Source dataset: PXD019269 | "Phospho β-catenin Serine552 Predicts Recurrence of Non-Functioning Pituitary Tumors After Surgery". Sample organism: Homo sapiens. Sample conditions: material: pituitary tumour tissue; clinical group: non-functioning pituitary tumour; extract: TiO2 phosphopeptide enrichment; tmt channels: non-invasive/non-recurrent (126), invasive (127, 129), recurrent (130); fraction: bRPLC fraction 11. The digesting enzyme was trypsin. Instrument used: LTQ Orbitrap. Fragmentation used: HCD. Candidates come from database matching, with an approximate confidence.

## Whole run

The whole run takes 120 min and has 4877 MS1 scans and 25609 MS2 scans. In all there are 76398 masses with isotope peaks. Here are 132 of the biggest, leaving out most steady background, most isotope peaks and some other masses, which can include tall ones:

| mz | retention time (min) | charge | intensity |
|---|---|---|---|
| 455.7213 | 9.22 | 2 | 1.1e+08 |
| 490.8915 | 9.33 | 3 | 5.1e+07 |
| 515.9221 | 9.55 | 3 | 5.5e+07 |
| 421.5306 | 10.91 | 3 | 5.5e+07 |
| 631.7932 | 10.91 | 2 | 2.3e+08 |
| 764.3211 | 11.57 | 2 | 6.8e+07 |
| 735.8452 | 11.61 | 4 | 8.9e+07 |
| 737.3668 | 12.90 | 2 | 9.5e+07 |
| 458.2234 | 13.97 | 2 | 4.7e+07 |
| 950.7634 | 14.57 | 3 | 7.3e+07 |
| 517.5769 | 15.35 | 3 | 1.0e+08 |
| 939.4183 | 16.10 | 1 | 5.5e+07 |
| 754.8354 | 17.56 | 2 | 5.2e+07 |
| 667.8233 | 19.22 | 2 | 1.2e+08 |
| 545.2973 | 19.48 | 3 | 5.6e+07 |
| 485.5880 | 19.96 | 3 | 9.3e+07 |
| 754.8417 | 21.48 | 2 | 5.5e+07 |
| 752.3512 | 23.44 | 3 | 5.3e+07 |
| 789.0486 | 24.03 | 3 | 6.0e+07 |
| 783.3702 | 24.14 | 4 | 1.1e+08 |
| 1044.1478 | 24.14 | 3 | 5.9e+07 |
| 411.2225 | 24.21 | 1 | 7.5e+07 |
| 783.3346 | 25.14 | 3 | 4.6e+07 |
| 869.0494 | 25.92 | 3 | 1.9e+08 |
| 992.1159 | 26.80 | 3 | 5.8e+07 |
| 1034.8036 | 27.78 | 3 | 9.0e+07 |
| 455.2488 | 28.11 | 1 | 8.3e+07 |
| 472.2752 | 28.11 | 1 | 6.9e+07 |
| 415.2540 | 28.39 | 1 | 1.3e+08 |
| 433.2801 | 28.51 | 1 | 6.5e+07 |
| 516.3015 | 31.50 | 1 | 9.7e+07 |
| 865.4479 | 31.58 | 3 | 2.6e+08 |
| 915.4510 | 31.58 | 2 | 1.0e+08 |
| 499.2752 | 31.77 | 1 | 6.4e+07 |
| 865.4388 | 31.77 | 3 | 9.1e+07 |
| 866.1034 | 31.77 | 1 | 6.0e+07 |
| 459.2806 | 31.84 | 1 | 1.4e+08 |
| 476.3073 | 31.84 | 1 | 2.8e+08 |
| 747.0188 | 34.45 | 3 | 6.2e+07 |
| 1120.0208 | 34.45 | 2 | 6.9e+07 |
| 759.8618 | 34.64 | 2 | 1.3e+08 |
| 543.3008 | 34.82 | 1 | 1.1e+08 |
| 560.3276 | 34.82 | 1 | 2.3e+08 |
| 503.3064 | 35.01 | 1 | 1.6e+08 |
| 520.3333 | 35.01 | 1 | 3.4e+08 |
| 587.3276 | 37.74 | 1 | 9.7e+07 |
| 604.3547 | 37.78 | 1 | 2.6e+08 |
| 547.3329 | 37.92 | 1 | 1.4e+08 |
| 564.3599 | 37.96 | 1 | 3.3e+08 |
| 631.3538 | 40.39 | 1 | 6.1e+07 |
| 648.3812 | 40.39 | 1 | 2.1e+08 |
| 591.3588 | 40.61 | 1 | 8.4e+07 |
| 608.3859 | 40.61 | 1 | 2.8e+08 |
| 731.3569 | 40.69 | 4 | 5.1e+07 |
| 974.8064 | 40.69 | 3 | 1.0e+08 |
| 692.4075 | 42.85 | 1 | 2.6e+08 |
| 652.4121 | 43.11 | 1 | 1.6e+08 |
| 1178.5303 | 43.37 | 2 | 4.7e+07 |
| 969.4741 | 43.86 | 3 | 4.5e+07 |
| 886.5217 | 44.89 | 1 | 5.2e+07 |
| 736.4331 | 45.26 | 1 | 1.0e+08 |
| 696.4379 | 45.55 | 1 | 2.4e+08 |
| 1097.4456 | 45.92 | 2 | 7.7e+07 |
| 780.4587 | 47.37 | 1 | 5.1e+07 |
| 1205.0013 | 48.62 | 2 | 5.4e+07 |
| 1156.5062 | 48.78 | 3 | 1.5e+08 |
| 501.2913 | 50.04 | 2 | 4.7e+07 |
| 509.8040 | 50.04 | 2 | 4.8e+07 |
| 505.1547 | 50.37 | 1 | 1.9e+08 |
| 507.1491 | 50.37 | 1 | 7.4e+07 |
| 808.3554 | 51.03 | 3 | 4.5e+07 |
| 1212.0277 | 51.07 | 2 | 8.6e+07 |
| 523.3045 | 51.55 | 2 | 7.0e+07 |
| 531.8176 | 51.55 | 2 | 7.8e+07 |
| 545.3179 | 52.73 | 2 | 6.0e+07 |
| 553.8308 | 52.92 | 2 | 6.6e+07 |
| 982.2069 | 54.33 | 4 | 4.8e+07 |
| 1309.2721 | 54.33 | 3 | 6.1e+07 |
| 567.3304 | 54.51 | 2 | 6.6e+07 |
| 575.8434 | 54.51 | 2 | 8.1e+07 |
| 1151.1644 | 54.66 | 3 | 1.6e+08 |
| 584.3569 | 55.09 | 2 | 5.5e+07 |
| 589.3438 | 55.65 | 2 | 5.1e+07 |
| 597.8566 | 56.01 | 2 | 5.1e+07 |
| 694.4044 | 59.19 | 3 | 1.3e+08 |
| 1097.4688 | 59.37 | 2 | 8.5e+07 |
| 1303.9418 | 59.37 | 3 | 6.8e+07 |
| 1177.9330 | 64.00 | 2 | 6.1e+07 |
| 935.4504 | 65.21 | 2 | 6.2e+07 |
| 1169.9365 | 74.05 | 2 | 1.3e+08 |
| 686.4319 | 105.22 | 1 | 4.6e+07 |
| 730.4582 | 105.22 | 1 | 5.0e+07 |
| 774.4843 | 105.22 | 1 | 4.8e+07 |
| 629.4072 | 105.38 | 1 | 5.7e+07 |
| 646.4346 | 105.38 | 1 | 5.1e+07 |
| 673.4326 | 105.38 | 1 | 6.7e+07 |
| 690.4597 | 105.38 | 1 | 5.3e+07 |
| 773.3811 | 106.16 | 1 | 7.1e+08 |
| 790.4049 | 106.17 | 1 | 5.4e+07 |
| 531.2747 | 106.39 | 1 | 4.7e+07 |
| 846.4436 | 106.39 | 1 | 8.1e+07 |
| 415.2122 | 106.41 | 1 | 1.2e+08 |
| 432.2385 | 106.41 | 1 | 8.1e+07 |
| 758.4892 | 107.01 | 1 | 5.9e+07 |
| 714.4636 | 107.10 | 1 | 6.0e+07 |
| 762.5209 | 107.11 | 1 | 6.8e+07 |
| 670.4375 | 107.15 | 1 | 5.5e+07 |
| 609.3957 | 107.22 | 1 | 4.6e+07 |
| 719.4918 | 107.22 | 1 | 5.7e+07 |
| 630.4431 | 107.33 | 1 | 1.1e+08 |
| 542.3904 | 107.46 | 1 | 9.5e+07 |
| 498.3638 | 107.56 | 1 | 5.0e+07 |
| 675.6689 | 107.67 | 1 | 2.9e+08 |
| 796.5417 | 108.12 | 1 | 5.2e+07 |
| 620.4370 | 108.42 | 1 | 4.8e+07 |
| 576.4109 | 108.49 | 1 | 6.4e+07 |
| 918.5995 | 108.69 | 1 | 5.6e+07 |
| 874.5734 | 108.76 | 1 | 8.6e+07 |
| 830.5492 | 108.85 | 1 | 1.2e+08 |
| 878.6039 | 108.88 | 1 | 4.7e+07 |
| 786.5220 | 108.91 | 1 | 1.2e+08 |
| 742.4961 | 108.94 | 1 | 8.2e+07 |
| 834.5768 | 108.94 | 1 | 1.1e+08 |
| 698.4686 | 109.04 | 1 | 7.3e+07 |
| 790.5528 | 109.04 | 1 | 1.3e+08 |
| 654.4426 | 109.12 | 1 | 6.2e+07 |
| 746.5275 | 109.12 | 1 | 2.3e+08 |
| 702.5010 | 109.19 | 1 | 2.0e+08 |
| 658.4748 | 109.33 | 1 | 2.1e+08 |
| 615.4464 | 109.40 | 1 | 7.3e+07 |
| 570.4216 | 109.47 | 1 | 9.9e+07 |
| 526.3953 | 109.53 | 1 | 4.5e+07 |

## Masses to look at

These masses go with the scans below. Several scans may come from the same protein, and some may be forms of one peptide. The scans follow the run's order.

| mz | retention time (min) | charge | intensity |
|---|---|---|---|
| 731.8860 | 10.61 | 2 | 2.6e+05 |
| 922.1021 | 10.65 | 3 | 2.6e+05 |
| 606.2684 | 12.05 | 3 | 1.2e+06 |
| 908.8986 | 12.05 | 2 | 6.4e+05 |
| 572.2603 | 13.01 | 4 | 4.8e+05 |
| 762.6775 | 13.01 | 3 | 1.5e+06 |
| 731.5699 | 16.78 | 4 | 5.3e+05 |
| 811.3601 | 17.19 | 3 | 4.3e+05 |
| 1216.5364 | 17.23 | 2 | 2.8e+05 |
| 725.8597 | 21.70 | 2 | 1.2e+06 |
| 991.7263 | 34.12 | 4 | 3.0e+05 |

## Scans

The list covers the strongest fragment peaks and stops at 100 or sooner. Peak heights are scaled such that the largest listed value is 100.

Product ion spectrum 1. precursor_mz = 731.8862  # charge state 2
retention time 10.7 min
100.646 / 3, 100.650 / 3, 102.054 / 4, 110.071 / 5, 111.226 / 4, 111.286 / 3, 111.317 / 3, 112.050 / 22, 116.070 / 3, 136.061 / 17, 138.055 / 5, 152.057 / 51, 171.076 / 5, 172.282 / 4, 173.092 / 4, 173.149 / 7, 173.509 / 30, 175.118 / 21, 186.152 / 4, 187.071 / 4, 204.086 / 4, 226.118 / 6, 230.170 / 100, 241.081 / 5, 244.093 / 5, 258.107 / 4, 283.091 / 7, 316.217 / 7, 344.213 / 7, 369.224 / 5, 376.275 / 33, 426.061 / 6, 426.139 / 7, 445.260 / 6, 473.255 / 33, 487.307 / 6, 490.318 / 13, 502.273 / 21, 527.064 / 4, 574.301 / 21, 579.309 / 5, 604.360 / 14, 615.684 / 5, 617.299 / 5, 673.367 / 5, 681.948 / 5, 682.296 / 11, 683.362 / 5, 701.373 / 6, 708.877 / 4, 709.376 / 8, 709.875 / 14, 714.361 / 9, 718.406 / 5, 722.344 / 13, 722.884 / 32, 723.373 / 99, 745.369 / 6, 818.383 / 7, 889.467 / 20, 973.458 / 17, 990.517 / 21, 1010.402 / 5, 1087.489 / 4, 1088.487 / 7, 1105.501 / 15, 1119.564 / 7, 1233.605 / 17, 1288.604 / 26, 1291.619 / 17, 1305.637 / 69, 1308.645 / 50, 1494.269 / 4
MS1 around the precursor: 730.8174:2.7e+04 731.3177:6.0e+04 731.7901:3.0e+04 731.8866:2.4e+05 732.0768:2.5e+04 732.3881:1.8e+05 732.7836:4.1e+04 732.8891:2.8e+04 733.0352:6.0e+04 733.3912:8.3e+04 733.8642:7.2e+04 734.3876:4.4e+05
Peak assignments: 376.28 y1 +K(tmt) | 490.32 y2 +N | 604.36 y3 +N | 718.41 y4 +N | 889.47 y6 +GN | 990.52 y7 +T | 1119.56 y8 +E | 344.21 b1 +(tmt)-N | 473.26 b2 +E | 574.30 b3 +T | 745.37 b5 +GN | 973.46 b7 +NN | 1087.49 b8 +N | 701.37 y4-NH3 | 316.22 a1 | 445.26 a2 | 722.88 p-H2O²⁺ | 723.37 p-NH3²⁺ | 102.05 imm. E | 230.17 tag ion
Proposed peptides:
  (tmt)-NETGNNNNK(tmt): 0.99

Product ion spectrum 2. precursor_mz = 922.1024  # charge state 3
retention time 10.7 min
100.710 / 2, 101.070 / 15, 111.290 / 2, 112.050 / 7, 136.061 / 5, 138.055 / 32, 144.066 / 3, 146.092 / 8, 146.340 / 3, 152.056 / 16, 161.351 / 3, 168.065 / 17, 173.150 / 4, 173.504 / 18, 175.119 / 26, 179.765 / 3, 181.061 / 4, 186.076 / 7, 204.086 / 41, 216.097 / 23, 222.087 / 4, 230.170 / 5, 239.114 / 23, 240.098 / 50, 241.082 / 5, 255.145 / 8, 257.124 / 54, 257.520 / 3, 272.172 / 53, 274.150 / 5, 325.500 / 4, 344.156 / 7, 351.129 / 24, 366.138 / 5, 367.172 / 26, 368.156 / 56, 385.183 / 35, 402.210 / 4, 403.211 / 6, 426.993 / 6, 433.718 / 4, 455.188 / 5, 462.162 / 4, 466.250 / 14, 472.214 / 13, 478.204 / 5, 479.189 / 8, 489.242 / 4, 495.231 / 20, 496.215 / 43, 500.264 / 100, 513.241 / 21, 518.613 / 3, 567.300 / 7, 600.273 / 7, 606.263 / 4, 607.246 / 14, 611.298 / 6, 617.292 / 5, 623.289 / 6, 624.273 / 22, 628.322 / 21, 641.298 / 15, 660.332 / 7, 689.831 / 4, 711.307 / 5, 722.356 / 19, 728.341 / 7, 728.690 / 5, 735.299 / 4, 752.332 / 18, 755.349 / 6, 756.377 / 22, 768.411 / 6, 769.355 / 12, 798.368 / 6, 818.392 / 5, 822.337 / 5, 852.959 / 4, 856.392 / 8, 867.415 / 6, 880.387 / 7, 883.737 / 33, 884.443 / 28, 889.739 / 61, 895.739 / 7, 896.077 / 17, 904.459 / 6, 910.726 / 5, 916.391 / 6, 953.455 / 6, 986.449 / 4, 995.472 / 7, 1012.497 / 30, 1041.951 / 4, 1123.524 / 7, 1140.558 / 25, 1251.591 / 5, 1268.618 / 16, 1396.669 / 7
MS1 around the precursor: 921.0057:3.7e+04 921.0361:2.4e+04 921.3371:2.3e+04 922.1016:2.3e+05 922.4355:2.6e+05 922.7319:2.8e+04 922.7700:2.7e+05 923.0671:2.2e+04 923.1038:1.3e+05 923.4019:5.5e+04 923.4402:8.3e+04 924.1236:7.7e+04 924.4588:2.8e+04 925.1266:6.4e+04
Peak assignments: 175.12 y1 +R | 272.17 y2 +P | 403.21 y3 +M | 500.26 y4 +P | 628.32 y5 +Q | 756.38 y6 +Q | 884.44 y7 +Q | 1012.50 y8 +Q | 1140.56 y9 +Q | 1268.62 y10 +Q | 1396.67 y11 +Q | 216.10 b2 +SQ | 344.16 b3 +Q | 472.21 b4 +Q | 600.27 b5 +Q | 856.39 b7 +QQ | 255.15 y2-NH3 | 611.30 y5-NH3 | 867.42 y7-NH3 | 995.47 y8-NH3 | 1123.52 y9-NH3 | 1251.59 y10-NH3 | 818.39 y13-NH3²⁺ | 455.19 b4-NH3 | 711.31 b6-NH3 | 385.18 int QQQ | 513.24 int QQQQ | 101.07 imm. Q
Proposed peptides:
  SQQQQQQQQQQQQQQQQQPMPR: 0.99

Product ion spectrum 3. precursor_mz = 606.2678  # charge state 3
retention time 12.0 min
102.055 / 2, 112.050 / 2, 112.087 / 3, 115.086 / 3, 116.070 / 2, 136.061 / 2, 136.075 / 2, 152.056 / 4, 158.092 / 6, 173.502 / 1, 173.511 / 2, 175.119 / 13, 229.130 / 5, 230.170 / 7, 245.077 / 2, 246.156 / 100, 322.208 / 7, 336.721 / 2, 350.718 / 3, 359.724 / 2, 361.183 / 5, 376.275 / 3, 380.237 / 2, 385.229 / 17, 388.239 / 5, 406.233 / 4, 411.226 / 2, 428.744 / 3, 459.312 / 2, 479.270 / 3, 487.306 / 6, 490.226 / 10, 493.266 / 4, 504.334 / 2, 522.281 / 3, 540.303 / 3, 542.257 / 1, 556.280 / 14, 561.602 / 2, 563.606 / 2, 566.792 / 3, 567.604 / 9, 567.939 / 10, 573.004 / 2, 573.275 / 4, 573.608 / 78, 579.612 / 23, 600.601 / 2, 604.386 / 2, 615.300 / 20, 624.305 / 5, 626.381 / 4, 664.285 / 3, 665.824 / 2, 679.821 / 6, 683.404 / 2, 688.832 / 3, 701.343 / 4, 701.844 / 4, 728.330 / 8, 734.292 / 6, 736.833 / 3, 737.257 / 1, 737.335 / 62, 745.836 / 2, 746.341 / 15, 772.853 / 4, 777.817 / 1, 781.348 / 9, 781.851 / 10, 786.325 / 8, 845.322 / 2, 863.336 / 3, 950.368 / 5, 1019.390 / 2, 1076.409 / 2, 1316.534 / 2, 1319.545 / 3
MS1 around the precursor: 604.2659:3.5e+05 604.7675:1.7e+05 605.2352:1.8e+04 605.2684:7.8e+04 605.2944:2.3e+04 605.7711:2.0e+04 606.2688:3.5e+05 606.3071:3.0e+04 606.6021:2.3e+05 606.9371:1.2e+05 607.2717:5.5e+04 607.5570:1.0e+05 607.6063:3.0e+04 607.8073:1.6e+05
Peak assignments: 175.12 y1 +R | 246.16 y2 +A | 361.18 y3 +D | 490.23 y4 +E | 734.29 y6 +ED | 863.34 y7 +E | 950.37 y8 +S | 388.24 b2 +(tmt)-AS | 487.31 b3 +V | 322.21 b4²⁺ +R | 350.72 b5²⁺ +G | 542.26 b8²⁺ +S(ph)SE | 664.29 b10²⁺ +ED | 786.33 b12²⁺ +ED | 158.09 y1-NH3 | 229.13 y2-NH3 | 845.32 y7-H2O | 1019.39 y9-H3PO4 | 1076.41 y10-H3PO4 | 626.38 b4-NH3 | 683.40 b5-NH3 | 385.23 b6-H3PO4²⁺ | 428.74 b7-H3PO4²⁺ | 493.27 b8-H3PO4²⁺ | 615.30 b10-H3PO4²⁺ | 679.82 b11-H3PO4²⁺ | 737.34 b12-H3PO4²⁺ | 777.82 b12-NH3²⁺ | 772.85 b13-H3PO4²⁺ | 459.31 a3 | 573.61 p-H3PO4³⁺ | 245.08 int ED | 102.06 imm. E | 112.09 imm. R-NH3 | 230.17 tag ion
Proposed peptides:
  (tmt)-ASVRGS(ph)SEEDEDAR: 0.99

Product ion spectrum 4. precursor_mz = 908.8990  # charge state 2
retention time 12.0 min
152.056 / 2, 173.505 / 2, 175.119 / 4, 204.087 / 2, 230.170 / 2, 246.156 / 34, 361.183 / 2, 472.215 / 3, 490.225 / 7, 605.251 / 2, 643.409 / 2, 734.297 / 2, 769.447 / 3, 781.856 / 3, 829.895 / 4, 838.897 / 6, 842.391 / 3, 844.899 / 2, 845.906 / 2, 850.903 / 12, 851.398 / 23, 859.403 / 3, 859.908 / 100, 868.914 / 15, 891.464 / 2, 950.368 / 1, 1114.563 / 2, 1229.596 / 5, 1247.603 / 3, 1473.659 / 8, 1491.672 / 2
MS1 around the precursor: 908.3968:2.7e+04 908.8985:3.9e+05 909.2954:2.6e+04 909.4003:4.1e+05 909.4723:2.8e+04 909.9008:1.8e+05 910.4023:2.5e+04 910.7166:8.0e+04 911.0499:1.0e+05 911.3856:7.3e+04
Same neutral mass as scan 3, in a different charge state and at about the same time. Recurring here: scan 3's y1, y2, y3, y4, y6 and y8.
Peak assignments: 175.12 y1 +R | 246.16 y2 +A | 361.18 y3 +D | 490.23 y4 +E | 605.25 y5 +D | 734.30 y6 +E | 950.37 y8 +SE | 643.41 b4 | 472.22 y4-H2O | 769.45 b6-H3PO4 | 1114.56 b9-H3PO4 | 1229.60 b10-H3PO4 | 1473.66 b12-H3PO4 | 859.91 p-H3PO4²⁺ | 230.17 tag ion
Proposed peptides:
  (tmt)-ASVRGS(ph)SEEDEDAR: 0.95

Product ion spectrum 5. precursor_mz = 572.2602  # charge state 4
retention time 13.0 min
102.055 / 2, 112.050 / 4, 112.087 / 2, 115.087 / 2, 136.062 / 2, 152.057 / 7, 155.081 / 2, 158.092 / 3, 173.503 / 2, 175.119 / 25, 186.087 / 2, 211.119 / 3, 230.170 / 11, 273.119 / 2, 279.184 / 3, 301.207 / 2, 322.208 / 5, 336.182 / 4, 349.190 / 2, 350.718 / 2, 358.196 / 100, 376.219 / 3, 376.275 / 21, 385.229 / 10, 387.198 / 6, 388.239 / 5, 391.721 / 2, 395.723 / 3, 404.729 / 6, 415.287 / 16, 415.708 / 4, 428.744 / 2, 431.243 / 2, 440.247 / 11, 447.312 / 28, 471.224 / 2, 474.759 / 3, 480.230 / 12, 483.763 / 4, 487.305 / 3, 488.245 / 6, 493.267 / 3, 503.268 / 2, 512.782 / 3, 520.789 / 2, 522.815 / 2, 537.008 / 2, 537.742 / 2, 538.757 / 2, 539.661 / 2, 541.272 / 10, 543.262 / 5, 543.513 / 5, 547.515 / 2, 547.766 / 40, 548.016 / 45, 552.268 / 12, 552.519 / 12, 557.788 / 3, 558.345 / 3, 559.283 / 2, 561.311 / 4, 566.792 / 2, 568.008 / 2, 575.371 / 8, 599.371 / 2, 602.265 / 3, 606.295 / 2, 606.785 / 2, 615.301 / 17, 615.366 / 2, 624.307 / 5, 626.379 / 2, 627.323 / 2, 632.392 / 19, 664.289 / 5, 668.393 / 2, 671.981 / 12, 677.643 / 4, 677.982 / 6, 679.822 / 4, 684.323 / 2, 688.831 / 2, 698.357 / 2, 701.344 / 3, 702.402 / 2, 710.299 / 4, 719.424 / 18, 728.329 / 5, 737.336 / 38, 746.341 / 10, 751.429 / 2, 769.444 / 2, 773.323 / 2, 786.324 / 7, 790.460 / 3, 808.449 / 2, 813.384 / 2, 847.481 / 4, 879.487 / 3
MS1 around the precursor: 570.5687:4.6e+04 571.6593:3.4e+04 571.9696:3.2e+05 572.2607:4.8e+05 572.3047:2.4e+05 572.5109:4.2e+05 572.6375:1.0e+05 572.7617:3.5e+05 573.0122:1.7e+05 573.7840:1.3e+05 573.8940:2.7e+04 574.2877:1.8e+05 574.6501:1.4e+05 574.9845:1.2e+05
Compared with scan 3, the neutral mass is about 469.23 Da heavier. Shared peaks include that scan's b2, b3, b4²⁺, b5²⁺, b10²⁺, b12²⁺ and y1.
Peak assignments: 175.12 y1 +R | 387.20 y3 +PD | 488.25 y4 +T | 358.20 y6²⁺ +AR | 415.71 y7²⁺ +D | 480.23 y8²⁺ +E | 537.74 y9²⁺ +D | 602.27 y10²⁺ +E | 710.30 y12²⁺ +SE | 301.21 b1 +(tmt)-A | 388.24 b2 +S | 487.31 b3 +V | 322.21 b4²⁺ +R | 350.72 b5²⁺ +G | 664.29 b10²⁺ | 786.32 b12²⁺ +ED | 158.09 y1-NH3 | 273.12 y2-NH3 | 471.22 y4-NH3 | 627.32 y5-NH3 | 698.36 y6-NH3 | 349.19 y6-H2O²⁺ | 813.38 y7-NH3 | 773.32 y14-H3PO4²⁺ | 626.38 b4-NH3 | 769.44 b6-H3PO4 | 385.23 b6-H3PO4²⁺ | 428.74 b7-H3PO4²⁺ | 493.27 b8-H3PO4²⁺ | 557.79 b9-H3PO4²⁺ | 615.30 b10-H3PO4²⁺ | 679.82 b11-H3PO4²⁺ | 737.34 b12-H3PO4²⁺ | 547.77 p-H3PO4⁴⁺ | 568.01 p-NH3⁴⁺ | 102.06 imm. E | 112.09 imm. R-NH3 | 230.17 tag ion | 548.02 p-H3PO4⁴⁺ isotope
Proposed peptides:
  (tmt)-ASVRGS(ph)SEEDEDARTPDR: 0.95

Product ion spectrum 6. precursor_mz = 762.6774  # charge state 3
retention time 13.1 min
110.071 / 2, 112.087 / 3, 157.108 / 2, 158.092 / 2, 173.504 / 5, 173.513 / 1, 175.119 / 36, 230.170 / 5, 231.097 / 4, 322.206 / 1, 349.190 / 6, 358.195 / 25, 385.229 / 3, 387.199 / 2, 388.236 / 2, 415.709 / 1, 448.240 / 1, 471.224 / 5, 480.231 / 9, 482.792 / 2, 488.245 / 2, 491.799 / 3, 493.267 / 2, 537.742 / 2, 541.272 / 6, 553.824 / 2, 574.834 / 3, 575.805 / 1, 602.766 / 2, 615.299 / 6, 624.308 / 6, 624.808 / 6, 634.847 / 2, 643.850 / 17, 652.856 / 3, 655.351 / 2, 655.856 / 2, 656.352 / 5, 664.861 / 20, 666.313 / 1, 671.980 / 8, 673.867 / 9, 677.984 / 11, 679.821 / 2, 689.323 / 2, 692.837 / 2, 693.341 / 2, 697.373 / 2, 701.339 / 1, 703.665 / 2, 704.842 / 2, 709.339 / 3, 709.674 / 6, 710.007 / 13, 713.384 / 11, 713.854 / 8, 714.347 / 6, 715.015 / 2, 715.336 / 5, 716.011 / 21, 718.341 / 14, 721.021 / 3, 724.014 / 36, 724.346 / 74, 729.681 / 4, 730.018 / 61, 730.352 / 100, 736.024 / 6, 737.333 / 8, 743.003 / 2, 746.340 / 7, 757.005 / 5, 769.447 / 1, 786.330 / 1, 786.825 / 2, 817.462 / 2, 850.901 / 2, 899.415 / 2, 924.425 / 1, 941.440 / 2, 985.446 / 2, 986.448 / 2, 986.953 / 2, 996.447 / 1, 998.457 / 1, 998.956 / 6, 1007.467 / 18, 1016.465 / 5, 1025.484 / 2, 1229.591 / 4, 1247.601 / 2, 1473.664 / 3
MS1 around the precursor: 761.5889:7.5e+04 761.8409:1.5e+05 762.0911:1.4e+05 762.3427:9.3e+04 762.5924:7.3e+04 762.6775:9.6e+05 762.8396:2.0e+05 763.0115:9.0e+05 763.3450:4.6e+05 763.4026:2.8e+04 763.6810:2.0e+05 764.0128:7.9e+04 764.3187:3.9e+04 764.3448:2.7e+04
The same neutral mass as scan 5, at another charge and at about the same time. Shared peaks include scan 5's b12²⁺, y1, y3, y4, y6²⁺, y7²⁺, y8²⁺ and y9²⁺.
Peak assignments: 175.12 y1 +R | 387.20 y3 +PD | 488.25 y4 +T | 358.20 y6²⁺ +AR | 415.71 y7²⁺ +D | 480.23 y8²⁺ +E | 537.74 y9²⁺ +D | 388.24 b2 +(tmt)-AS | 322.21 b4²⁺ +VR | 786.33 b12²⁺ | 157.11 y1-H2O | 158.09 y1-NH3 | 471.22 y4-NH3 | 697.37 y6-H2O | 349.19 y6-H2O²⁺ | 941.44 y8-H2O | 769.45 b6-H3PO4 | 385.23 b6-H3PO4²⁺ | 493.27 b8-H3PO4²⁺ | 1229.59 b10-H3PO4 | 615.30 b10-H3PO4²⁺ | 679.82 b11-H3PO4²⁺ | 1473.66 b12-H3PO4 | 737.33 b12-H3PO4²⁺ | 850.90 b14-H3PO4²⁺ | 1007.47 b17-H3PO4²⁺ | 730.02 p-H3PO4³⁺ | 757.01 p-NH3³⁺ | 112.09 imm. R-NH3 | 230.17 tag ion | 730.35 p-H3PO4³⁺ isotope
Proposed peptides:
  (tmt)-ASVRGS(ph)SEEDEDARTPDR: 0.80
  (tmt)-ASVRGSS(ph)EEDEDARTPDR: 0.15

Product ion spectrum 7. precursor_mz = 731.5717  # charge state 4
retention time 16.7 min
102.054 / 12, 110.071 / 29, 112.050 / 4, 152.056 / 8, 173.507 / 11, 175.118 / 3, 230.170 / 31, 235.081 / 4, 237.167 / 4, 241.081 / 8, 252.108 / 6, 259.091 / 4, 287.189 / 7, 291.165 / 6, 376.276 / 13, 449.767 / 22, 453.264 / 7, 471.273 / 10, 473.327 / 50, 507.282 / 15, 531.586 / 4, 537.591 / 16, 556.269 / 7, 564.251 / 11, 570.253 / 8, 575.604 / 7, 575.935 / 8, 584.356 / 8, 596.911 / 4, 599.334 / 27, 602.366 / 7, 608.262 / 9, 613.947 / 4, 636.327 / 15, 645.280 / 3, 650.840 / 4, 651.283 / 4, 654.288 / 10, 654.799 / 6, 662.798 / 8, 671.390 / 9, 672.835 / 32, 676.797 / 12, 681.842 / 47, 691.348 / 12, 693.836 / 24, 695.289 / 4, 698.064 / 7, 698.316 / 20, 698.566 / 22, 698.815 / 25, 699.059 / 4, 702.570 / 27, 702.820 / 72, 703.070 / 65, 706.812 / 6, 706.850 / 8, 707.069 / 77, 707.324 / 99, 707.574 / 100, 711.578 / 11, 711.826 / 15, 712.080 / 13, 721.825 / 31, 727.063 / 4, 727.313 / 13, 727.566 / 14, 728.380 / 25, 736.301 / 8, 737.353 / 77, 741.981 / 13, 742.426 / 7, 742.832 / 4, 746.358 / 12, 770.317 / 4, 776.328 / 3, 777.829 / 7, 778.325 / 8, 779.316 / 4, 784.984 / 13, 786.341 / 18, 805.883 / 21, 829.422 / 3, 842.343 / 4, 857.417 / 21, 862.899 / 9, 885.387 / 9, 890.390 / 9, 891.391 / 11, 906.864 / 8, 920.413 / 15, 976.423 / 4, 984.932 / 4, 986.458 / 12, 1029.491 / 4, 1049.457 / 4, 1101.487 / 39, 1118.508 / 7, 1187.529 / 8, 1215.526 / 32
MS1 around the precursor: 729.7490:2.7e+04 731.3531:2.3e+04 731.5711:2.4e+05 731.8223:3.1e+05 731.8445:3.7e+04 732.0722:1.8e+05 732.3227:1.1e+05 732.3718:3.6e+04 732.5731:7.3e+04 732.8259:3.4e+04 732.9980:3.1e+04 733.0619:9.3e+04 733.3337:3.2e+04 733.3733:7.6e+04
Peak assignments: 376.28 y1 +K(tmt) | 473.33 y2 +P | 237.17 y2²⁺ | 602.37 y3 +E | 556.27 y7²⁺ | 742.83 y10²⁺ +DEE | 786.34 y11²⁺ +S | 570.25 y12³⁺ +H | 608.26 y13³⁺ +N | 287.19 b1 +(tmt)-G | 471.27 b3 +PS | 599.33 b4 +Q | 728.38 b5 +E | 857.42 b6 +E | 986.46 b7 +E | 1101.49 b8 +D | 1215.53 b9 +N | 676.80 b10²⁺ +H | 777.83 b12²⁺ +SD | 842.34 b13²⁺ +E | 906.86 b14²⁺ +E | 695.29 b16³⁺ +DR | 584.36 y3-H2O | 671.39 y4-H3PO4 | 742.43 y5-H3PO4 | 449.77 y6-H3PO4²⁺ | 507.28 y7-H3PO4²⁺ | 636.33 y9-H3PO4²⁺ | 693.84 y10-H3PO4²⁺ | 737.35 y11-H3PO4²⁺ | 805.88 y12-H3PO4²⁺ | 862.90 y13-H3PO4²⁺ | 920.41 y14-H3PO4²⁺ | 984.93 y15-H3PO4²⁺ | 1049.46 y16-H3PO4²⁺ | 453.26 b3-H2O | 829.42 a6 | 1187.53 a9 | 707.07 p-H3PO4⁴⁺ | 727.06 p-H2O⁴⁺ | 727.31 p-NH3⁴⁺ | 241.08 int EE-H2O | 252.11 int NH | 259.09 int EE | 102.05 imm. E | 110.07 imm. H | 230.17 tag ion | 707.32 p-H3PO4⁴⁺ isotope | 707.57 p-H3PO4⁴⁺ 2nd isotope | 727.57 p-NH3⁴⁺ isotope | 778.33 b12²⁺ isotope
Proposed peptides:
  (tmt)-GPSQEEEDNHSDEEDRAS(ph)EPK(tmt): 0.99

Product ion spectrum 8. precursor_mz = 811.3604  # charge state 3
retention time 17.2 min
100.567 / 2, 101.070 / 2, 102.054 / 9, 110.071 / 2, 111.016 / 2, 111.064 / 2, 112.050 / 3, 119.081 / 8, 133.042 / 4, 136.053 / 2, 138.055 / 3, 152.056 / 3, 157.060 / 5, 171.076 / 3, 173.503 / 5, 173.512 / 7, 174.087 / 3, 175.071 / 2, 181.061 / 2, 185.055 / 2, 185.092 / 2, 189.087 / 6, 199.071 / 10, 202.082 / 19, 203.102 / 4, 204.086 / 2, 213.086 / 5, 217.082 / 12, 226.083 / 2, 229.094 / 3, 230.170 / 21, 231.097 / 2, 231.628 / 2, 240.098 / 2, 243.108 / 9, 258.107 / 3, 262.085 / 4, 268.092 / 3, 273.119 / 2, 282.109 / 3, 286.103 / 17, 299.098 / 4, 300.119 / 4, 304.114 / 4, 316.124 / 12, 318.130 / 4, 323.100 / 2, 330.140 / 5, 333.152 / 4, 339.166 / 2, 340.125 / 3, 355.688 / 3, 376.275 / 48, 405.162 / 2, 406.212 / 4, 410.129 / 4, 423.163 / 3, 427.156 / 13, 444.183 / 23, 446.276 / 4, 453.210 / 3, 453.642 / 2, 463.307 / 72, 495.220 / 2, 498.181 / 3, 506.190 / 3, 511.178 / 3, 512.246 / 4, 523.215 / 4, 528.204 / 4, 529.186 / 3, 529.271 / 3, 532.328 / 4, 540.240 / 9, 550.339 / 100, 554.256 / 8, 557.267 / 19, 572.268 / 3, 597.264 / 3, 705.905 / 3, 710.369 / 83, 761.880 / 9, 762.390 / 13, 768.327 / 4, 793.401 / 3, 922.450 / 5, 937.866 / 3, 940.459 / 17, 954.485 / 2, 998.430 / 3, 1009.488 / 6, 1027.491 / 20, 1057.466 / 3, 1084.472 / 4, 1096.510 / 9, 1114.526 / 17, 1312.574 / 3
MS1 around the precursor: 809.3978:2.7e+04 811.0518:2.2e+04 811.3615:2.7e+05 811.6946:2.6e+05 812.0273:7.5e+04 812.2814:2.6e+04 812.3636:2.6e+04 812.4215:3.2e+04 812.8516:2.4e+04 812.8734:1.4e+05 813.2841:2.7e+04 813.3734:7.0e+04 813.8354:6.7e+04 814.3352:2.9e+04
Peak assignments: 376.28 y1 +K(tmt) | 463.31 y2 +S | 550.34 y3 +S | 710.37 y4 +C(cam) | 355.69 y4²⁺ | 406.21 y5²⁺ +T | 940.46 y6 +E | 1027.49 y7 +S | 1114.53 y8 +S | 202.08 b2 +NS | 316.12 b3 +N | 444.18 b4 +Q | 557.27 b5 +L | 446.28 y2-NH3 | 532.33 y3-H2O | 793.40 y5-H2O | 922.45 y6-H2O | 1009.49 y7-H2O | 1096.51 y8-H2O | 185.06 b2-NH3 | 299.10 b3-NH3 | 427.16 b4-NH3 | 540.24 b5-NH3 | 597.26 b6-NH3 | 768.33 b8-NH3 | 1084.47 b11-H2O | 174.09 a2 | 529.27 a5 | 157.06 int SS-H2O | 175.07 int SS | 189.09 int ES-CO | 199.07 int ES-H2O | 203.10 int TE-CO | 213.09 int TE-H2O | 217.08 int ES | 229.09 int GGN | 231.10 int TE | 243.11 int NQ | 262.09 int TC(cam) | 273.12 int GNT | 286.10 int ESS-H2O | 300.12 int TES-H2O | 304.11 int ESS | 318.13 int TES | 330.14 int SNQ | 405.16 int TESS | 101.07 imm. Q | 102.05 imm. E | 133.04 imm. C(cam) | 230.17 tag ion
Proposed peptides:
  NSNQLGGNTESSESSETC(cam)SSK(tmt): 0.99

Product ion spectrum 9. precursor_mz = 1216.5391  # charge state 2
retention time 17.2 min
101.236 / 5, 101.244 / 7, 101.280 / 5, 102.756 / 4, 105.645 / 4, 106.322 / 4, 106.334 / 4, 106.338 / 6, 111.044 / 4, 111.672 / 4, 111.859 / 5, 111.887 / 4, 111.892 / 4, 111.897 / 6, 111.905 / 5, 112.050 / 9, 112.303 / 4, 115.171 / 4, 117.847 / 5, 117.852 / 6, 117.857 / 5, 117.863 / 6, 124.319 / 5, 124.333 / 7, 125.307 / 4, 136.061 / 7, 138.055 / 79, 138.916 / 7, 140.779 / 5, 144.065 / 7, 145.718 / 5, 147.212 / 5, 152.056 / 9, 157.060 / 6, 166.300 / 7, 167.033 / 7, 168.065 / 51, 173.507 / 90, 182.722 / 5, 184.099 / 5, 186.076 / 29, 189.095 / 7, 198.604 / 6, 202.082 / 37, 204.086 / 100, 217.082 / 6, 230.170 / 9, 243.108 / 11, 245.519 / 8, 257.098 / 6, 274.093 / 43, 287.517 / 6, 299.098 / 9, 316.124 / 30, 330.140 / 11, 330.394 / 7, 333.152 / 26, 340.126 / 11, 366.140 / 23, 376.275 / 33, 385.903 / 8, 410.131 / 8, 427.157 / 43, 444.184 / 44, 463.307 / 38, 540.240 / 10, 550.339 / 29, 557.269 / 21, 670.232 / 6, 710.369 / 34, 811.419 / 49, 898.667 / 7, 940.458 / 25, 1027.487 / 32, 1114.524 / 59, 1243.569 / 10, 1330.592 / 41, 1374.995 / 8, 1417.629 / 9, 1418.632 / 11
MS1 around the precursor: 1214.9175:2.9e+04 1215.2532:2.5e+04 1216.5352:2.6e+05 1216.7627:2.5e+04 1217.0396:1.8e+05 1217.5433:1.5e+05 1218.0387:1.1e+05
Same neutral mass as scan 8, in a different charge state and at about the same time. The peaks in common include scan 8's b5, y1, y2, y3, y4, y6, y7 and y8.
Peak assignments: 376.28 y1 +K(tmt) | 463.31 y2 +S | 550.34 y3 +S | 710.37 y4 +C(cam) | 811.42 y5 +T | 940.46 y6 +E | 1027.49 y7 +S | 1114.52 y8 +S | 1243.57 y9 +E | 1330.59 y10 +S | 1417.63 y11 +S | 202.08 b2 +NS | 316.12 b3 +N | 444.18 b4 +Q | 557.27 b5 +L | 299.10 b3-NH3 | 427.16 b4-NH3 | 540.24 b5-NH3 | 217.08 int ES | 243.11 int NQ | 330.14 int SNQ | 230.17 tag ion | 1418.63 y11 isotope
Proposed peptides:
  NSNQLGGNTESSESSETC(cam)SSK(tmt): 0.99

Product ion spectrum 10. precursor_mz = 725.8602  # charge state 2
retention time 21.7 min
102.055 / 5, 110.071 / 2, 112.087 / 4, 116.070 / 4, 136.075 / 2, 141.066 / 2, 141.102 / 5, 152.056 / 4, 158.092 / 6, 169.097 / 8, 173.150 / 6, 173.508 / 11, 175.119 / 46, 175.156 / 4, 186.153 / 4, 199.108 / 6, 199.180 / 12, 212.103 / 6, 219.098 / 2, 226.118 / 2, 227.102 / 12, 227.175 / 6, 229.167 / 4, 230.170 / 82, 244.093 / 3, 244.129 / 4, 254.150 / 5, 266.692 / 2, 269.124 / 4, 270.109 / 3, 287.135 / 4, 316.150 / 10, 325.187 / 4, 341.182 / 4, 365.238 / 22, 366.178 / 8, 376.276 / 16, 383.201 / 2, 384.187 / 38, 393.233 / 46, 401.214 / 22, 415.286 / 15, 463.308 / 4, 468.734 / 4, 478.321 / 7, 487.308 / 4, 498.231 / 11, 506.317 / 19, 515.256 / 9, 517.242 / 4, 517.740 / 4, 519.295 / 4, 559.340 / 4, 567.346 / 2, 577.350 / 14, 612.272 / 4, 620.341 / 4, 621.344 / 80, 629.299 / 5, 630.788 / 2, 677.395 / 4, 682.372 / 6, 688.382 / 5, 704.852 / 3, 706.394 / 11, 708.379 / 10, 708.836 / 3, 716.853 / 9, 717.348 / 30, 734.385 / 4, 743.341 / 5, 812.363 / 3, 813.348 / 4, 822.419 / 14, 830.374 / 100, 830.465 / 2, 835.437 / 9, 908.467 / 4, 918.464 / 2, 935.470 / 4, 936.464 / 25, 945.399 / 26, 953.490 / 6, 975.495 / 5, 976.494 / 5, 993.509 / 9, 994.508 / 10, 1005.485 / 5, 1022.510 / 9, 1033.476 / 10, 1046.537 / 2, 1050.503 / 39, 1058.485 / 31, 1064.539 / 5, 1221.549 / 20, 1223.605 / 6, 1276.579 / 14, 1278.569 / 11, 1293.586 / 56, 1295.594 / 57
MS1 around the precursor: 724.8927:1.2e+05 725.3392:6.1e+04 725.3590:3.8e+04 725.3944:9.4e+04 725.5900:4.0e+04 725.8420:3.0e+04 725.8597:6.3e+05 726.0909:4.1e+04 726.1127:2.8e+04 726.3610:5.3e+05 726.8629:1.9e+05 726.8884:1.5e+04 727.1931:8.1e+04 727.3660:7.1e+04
Peak assignments: 175.12 y1 +R | 401.21 y3 +PE | 515.26 y4 +N | 629.30 y5 +N | 743.34 y6 +N | 830.37 y7 +S | 945.40 y8 +D | 1058.49 y9 +I | 393.23 b1 +(tmt)-Y | 506.32 b2 +I | 621.34 b3 +D | 708.38 b4 +S | 822.42 b5 +N | 936.46 b6 +N | 1050.50 b7 +N | 158.09 y1-NH3 | 287.14 y2-NH3 | 383.20 y3-H2O | 384.19 y3-NH3 | 498.23 y4-NH3 | 612.27 y5-NH3 | 812.36 y7-H2O | 813.35 y7-NH3 | 1033.48 b7-NH3 | 365.24 a1 | 478.32 a2 | 908.47 a6 | 1022.51 a7 | 716.85 p-H2O²⁺ | 717.35 p-NH3²⁺ | 199.11 int PE-CO | 212.10 int NP | 227.10 int PE | 316.15 int IDS | 102.06 imm. E | 112.09 imm. R-NH3 | 136.08 imm. Y | 230.17 tag ion
Proposed peptides:
  (tmt)-YIDSNNNPER: 0.99

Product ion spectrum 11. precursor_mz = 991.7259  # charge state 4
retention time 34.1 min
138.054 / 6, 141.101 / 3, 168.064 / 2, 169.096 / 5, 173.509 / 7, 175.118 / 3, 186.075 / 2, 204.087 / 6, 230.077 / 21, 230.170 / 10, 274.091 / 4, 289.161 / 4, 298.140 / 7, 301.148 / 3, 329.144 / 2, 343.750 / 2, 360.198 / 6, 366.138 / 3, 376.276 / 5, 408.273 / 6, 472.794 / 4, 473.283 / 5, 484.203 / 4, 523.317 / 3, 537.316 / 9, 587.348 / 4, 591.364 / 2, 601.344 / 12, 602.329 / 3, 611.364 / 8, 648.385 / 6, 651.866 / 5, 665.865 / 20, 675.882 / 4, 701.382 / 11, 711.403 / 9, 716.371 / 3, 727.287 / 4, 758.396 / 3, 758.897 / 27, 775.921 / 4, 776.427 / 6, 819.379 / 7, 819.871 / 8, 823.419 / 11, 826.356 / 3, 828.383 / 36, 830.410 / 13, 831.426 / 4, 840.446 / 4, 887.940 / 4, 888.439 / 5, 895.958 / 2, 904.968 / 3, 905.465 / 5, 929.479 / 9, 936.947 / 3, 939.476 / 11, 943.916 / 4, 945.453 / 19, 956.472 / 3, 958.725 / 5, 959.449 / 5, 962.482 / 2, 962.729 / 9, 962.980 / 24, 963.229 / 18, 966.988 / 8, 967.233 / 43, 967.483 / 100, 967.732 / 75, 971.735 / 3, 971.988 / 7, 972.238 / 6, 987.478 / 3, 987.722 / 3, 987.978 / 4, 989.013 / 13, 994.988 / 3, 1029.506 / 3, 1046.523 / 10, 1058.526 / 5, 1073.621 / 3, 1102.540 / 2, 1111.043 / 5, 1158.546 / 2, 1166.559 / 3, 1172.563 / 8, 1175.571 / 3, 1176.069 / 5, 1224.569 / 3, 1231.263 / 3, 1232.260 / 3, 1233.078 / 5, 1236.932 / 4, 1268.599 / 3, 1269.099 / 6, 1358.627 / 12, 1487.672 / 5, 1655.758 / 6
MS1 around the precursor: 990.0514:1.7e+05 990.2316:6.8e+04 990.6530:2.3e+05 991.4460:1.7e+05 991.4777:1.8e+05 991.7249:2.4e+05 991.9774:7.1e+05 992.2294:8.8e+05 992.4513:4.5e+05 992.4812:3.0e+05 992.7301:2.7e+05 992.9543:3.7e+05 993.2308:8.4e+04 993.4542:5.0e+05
Peak assignments: 376.28 y1 +K(tmt) | 591.36 y3 +TN | 648.39 y4 +G | 611.36 y7²⁺ +SK(tmt)E | 675.88 y8²⁺ +E | 711.40 y9²⁺ +A | 775.92 y10²⁺ +E | 840.45 y11²⁺ +E | 904.97 y12²⁺ +E | 343.75 b2²⁺ +(tmt)-K(tmt)V | 408.27 b3²⁺ +E | 472.79 b4²⁺ +E | 1073.62 b5 +E | 537.32 b5²⁺ | 601.34 b6²⁺ +Q | 665.87 b7²⁺ +E | 701.38 b8²⁺ +A | 758.90 b9²⁺ +D | 823.42 b10²⁺ +E | 887.94 b11²⁺ +E | 945.45 b12²⁺ +D | 994.99 b13²⁺ +V | 895.96 y12-H2O²⁺ | 939.48 y13-H3PO4²⁺ | 989.01 y14-H3PO4²⁺ | 1046.52 y15-H3PO4²⁺ | 1111.04 y16-H3PO4²⁺ | 1175.57 y17-H3PO4²⁺ | 1233.08 y18-H3PO4²⁺ | 1268.60 y19-H3PO4²⁺ | 936.95 b12-NH3²⁺ | 1029.51 b14-H3PO4²⁺ | 1158.55 b16-H3PO4²⁺ | 967.23 p-H3PO4⁴⁺ | 987.48 p-NH3⁴⁺ | 329.14 int QEA | 230.17 tag ion | 776.43 y10²⁺ isotope | 888.44 b11²⁺ isotope | 905.47 y12²⁺ isotope | 967.48 p-H3PO4⁴⁺ isotope | 967.73 p-H3PO4⁴⁺ 2nd isotope | 987.72 p-NH3⁴⁺ isotope | 987.98 p-NH3⁴⁺ 2nd isotope | 1176.07 y17-H3PO4²⁺ isotope | 1269.10 y19-H3PO4²⁺ isotope
Proposed peptides:
  (tmt)-K(tmt)VEEEQEADEEDVS(ph)EEEAESK(tmt)EGTNK(tmt): 0.99

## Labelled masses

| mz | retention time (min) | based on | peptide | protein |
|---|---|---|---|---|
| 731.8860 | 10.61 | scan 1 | (tmt)-NETGNNNNK(tmt) | CNOT10 |
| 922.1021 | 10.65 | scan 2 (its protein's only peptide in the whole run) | SQQQQQQQQQQQQQQQQQPMPR | NCOR2 (rests on one peptide) |
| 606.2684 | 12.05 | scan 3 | (tmt)-ASVRGS(ph)SEEDEDAR | LEMD2 |
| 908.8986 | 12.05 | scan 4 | (tmt)-ASVRGS(ph)SEEDEDAR | LEMD2 |
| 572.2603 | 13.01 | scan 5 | (tmt)-ASVRGS(ph)SEEDEDARTPDR | LEMD2 |
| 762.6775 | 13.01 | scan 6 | (tmt)-ASVRGS(ph)SEEDEDARTPDR (site uncertain) | LEMD2 |
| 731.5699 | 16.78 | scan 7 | (tmt)-GPSQEEEDNHSDEEDRAS(ph)EPK(tmt) | ZC3H18 |
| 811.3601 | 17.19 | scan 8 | NSNQLGGNTESSESSETC(cam)SSK(tmt) | CNOT10 |
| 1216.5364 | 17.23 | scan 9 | NSNQLGGNTESSESSETC(cam)SSK(tmt) | CNOT10 |
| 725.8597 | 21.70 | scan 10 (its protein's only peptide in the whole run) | (tmt)-YIDSNNNPER | CLTC (rests on one peptide) |
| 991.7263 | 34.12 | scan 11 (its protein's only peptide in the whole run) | (tmt)-K(tmt)VEEEQEADEEDVS(ph)EEEAESK(tmt)EGTNK(tmt) | TMX1 (rests on one peptide) |

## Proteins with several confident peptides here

- Scans 1, 8 and 9: 2 peptides of CCR4-NOT transcription complex subunit 10 (CNOT10, Q9H9A5). These scans cover residues 190-198 and 487-507 of its 744 residues.
- Scans 3, 4, 5 and 6: 2 peptides of LEM domain-containing protein 2 (LEMD2, Q8NC56). These scans cover residues 133-150 of its 503 residues.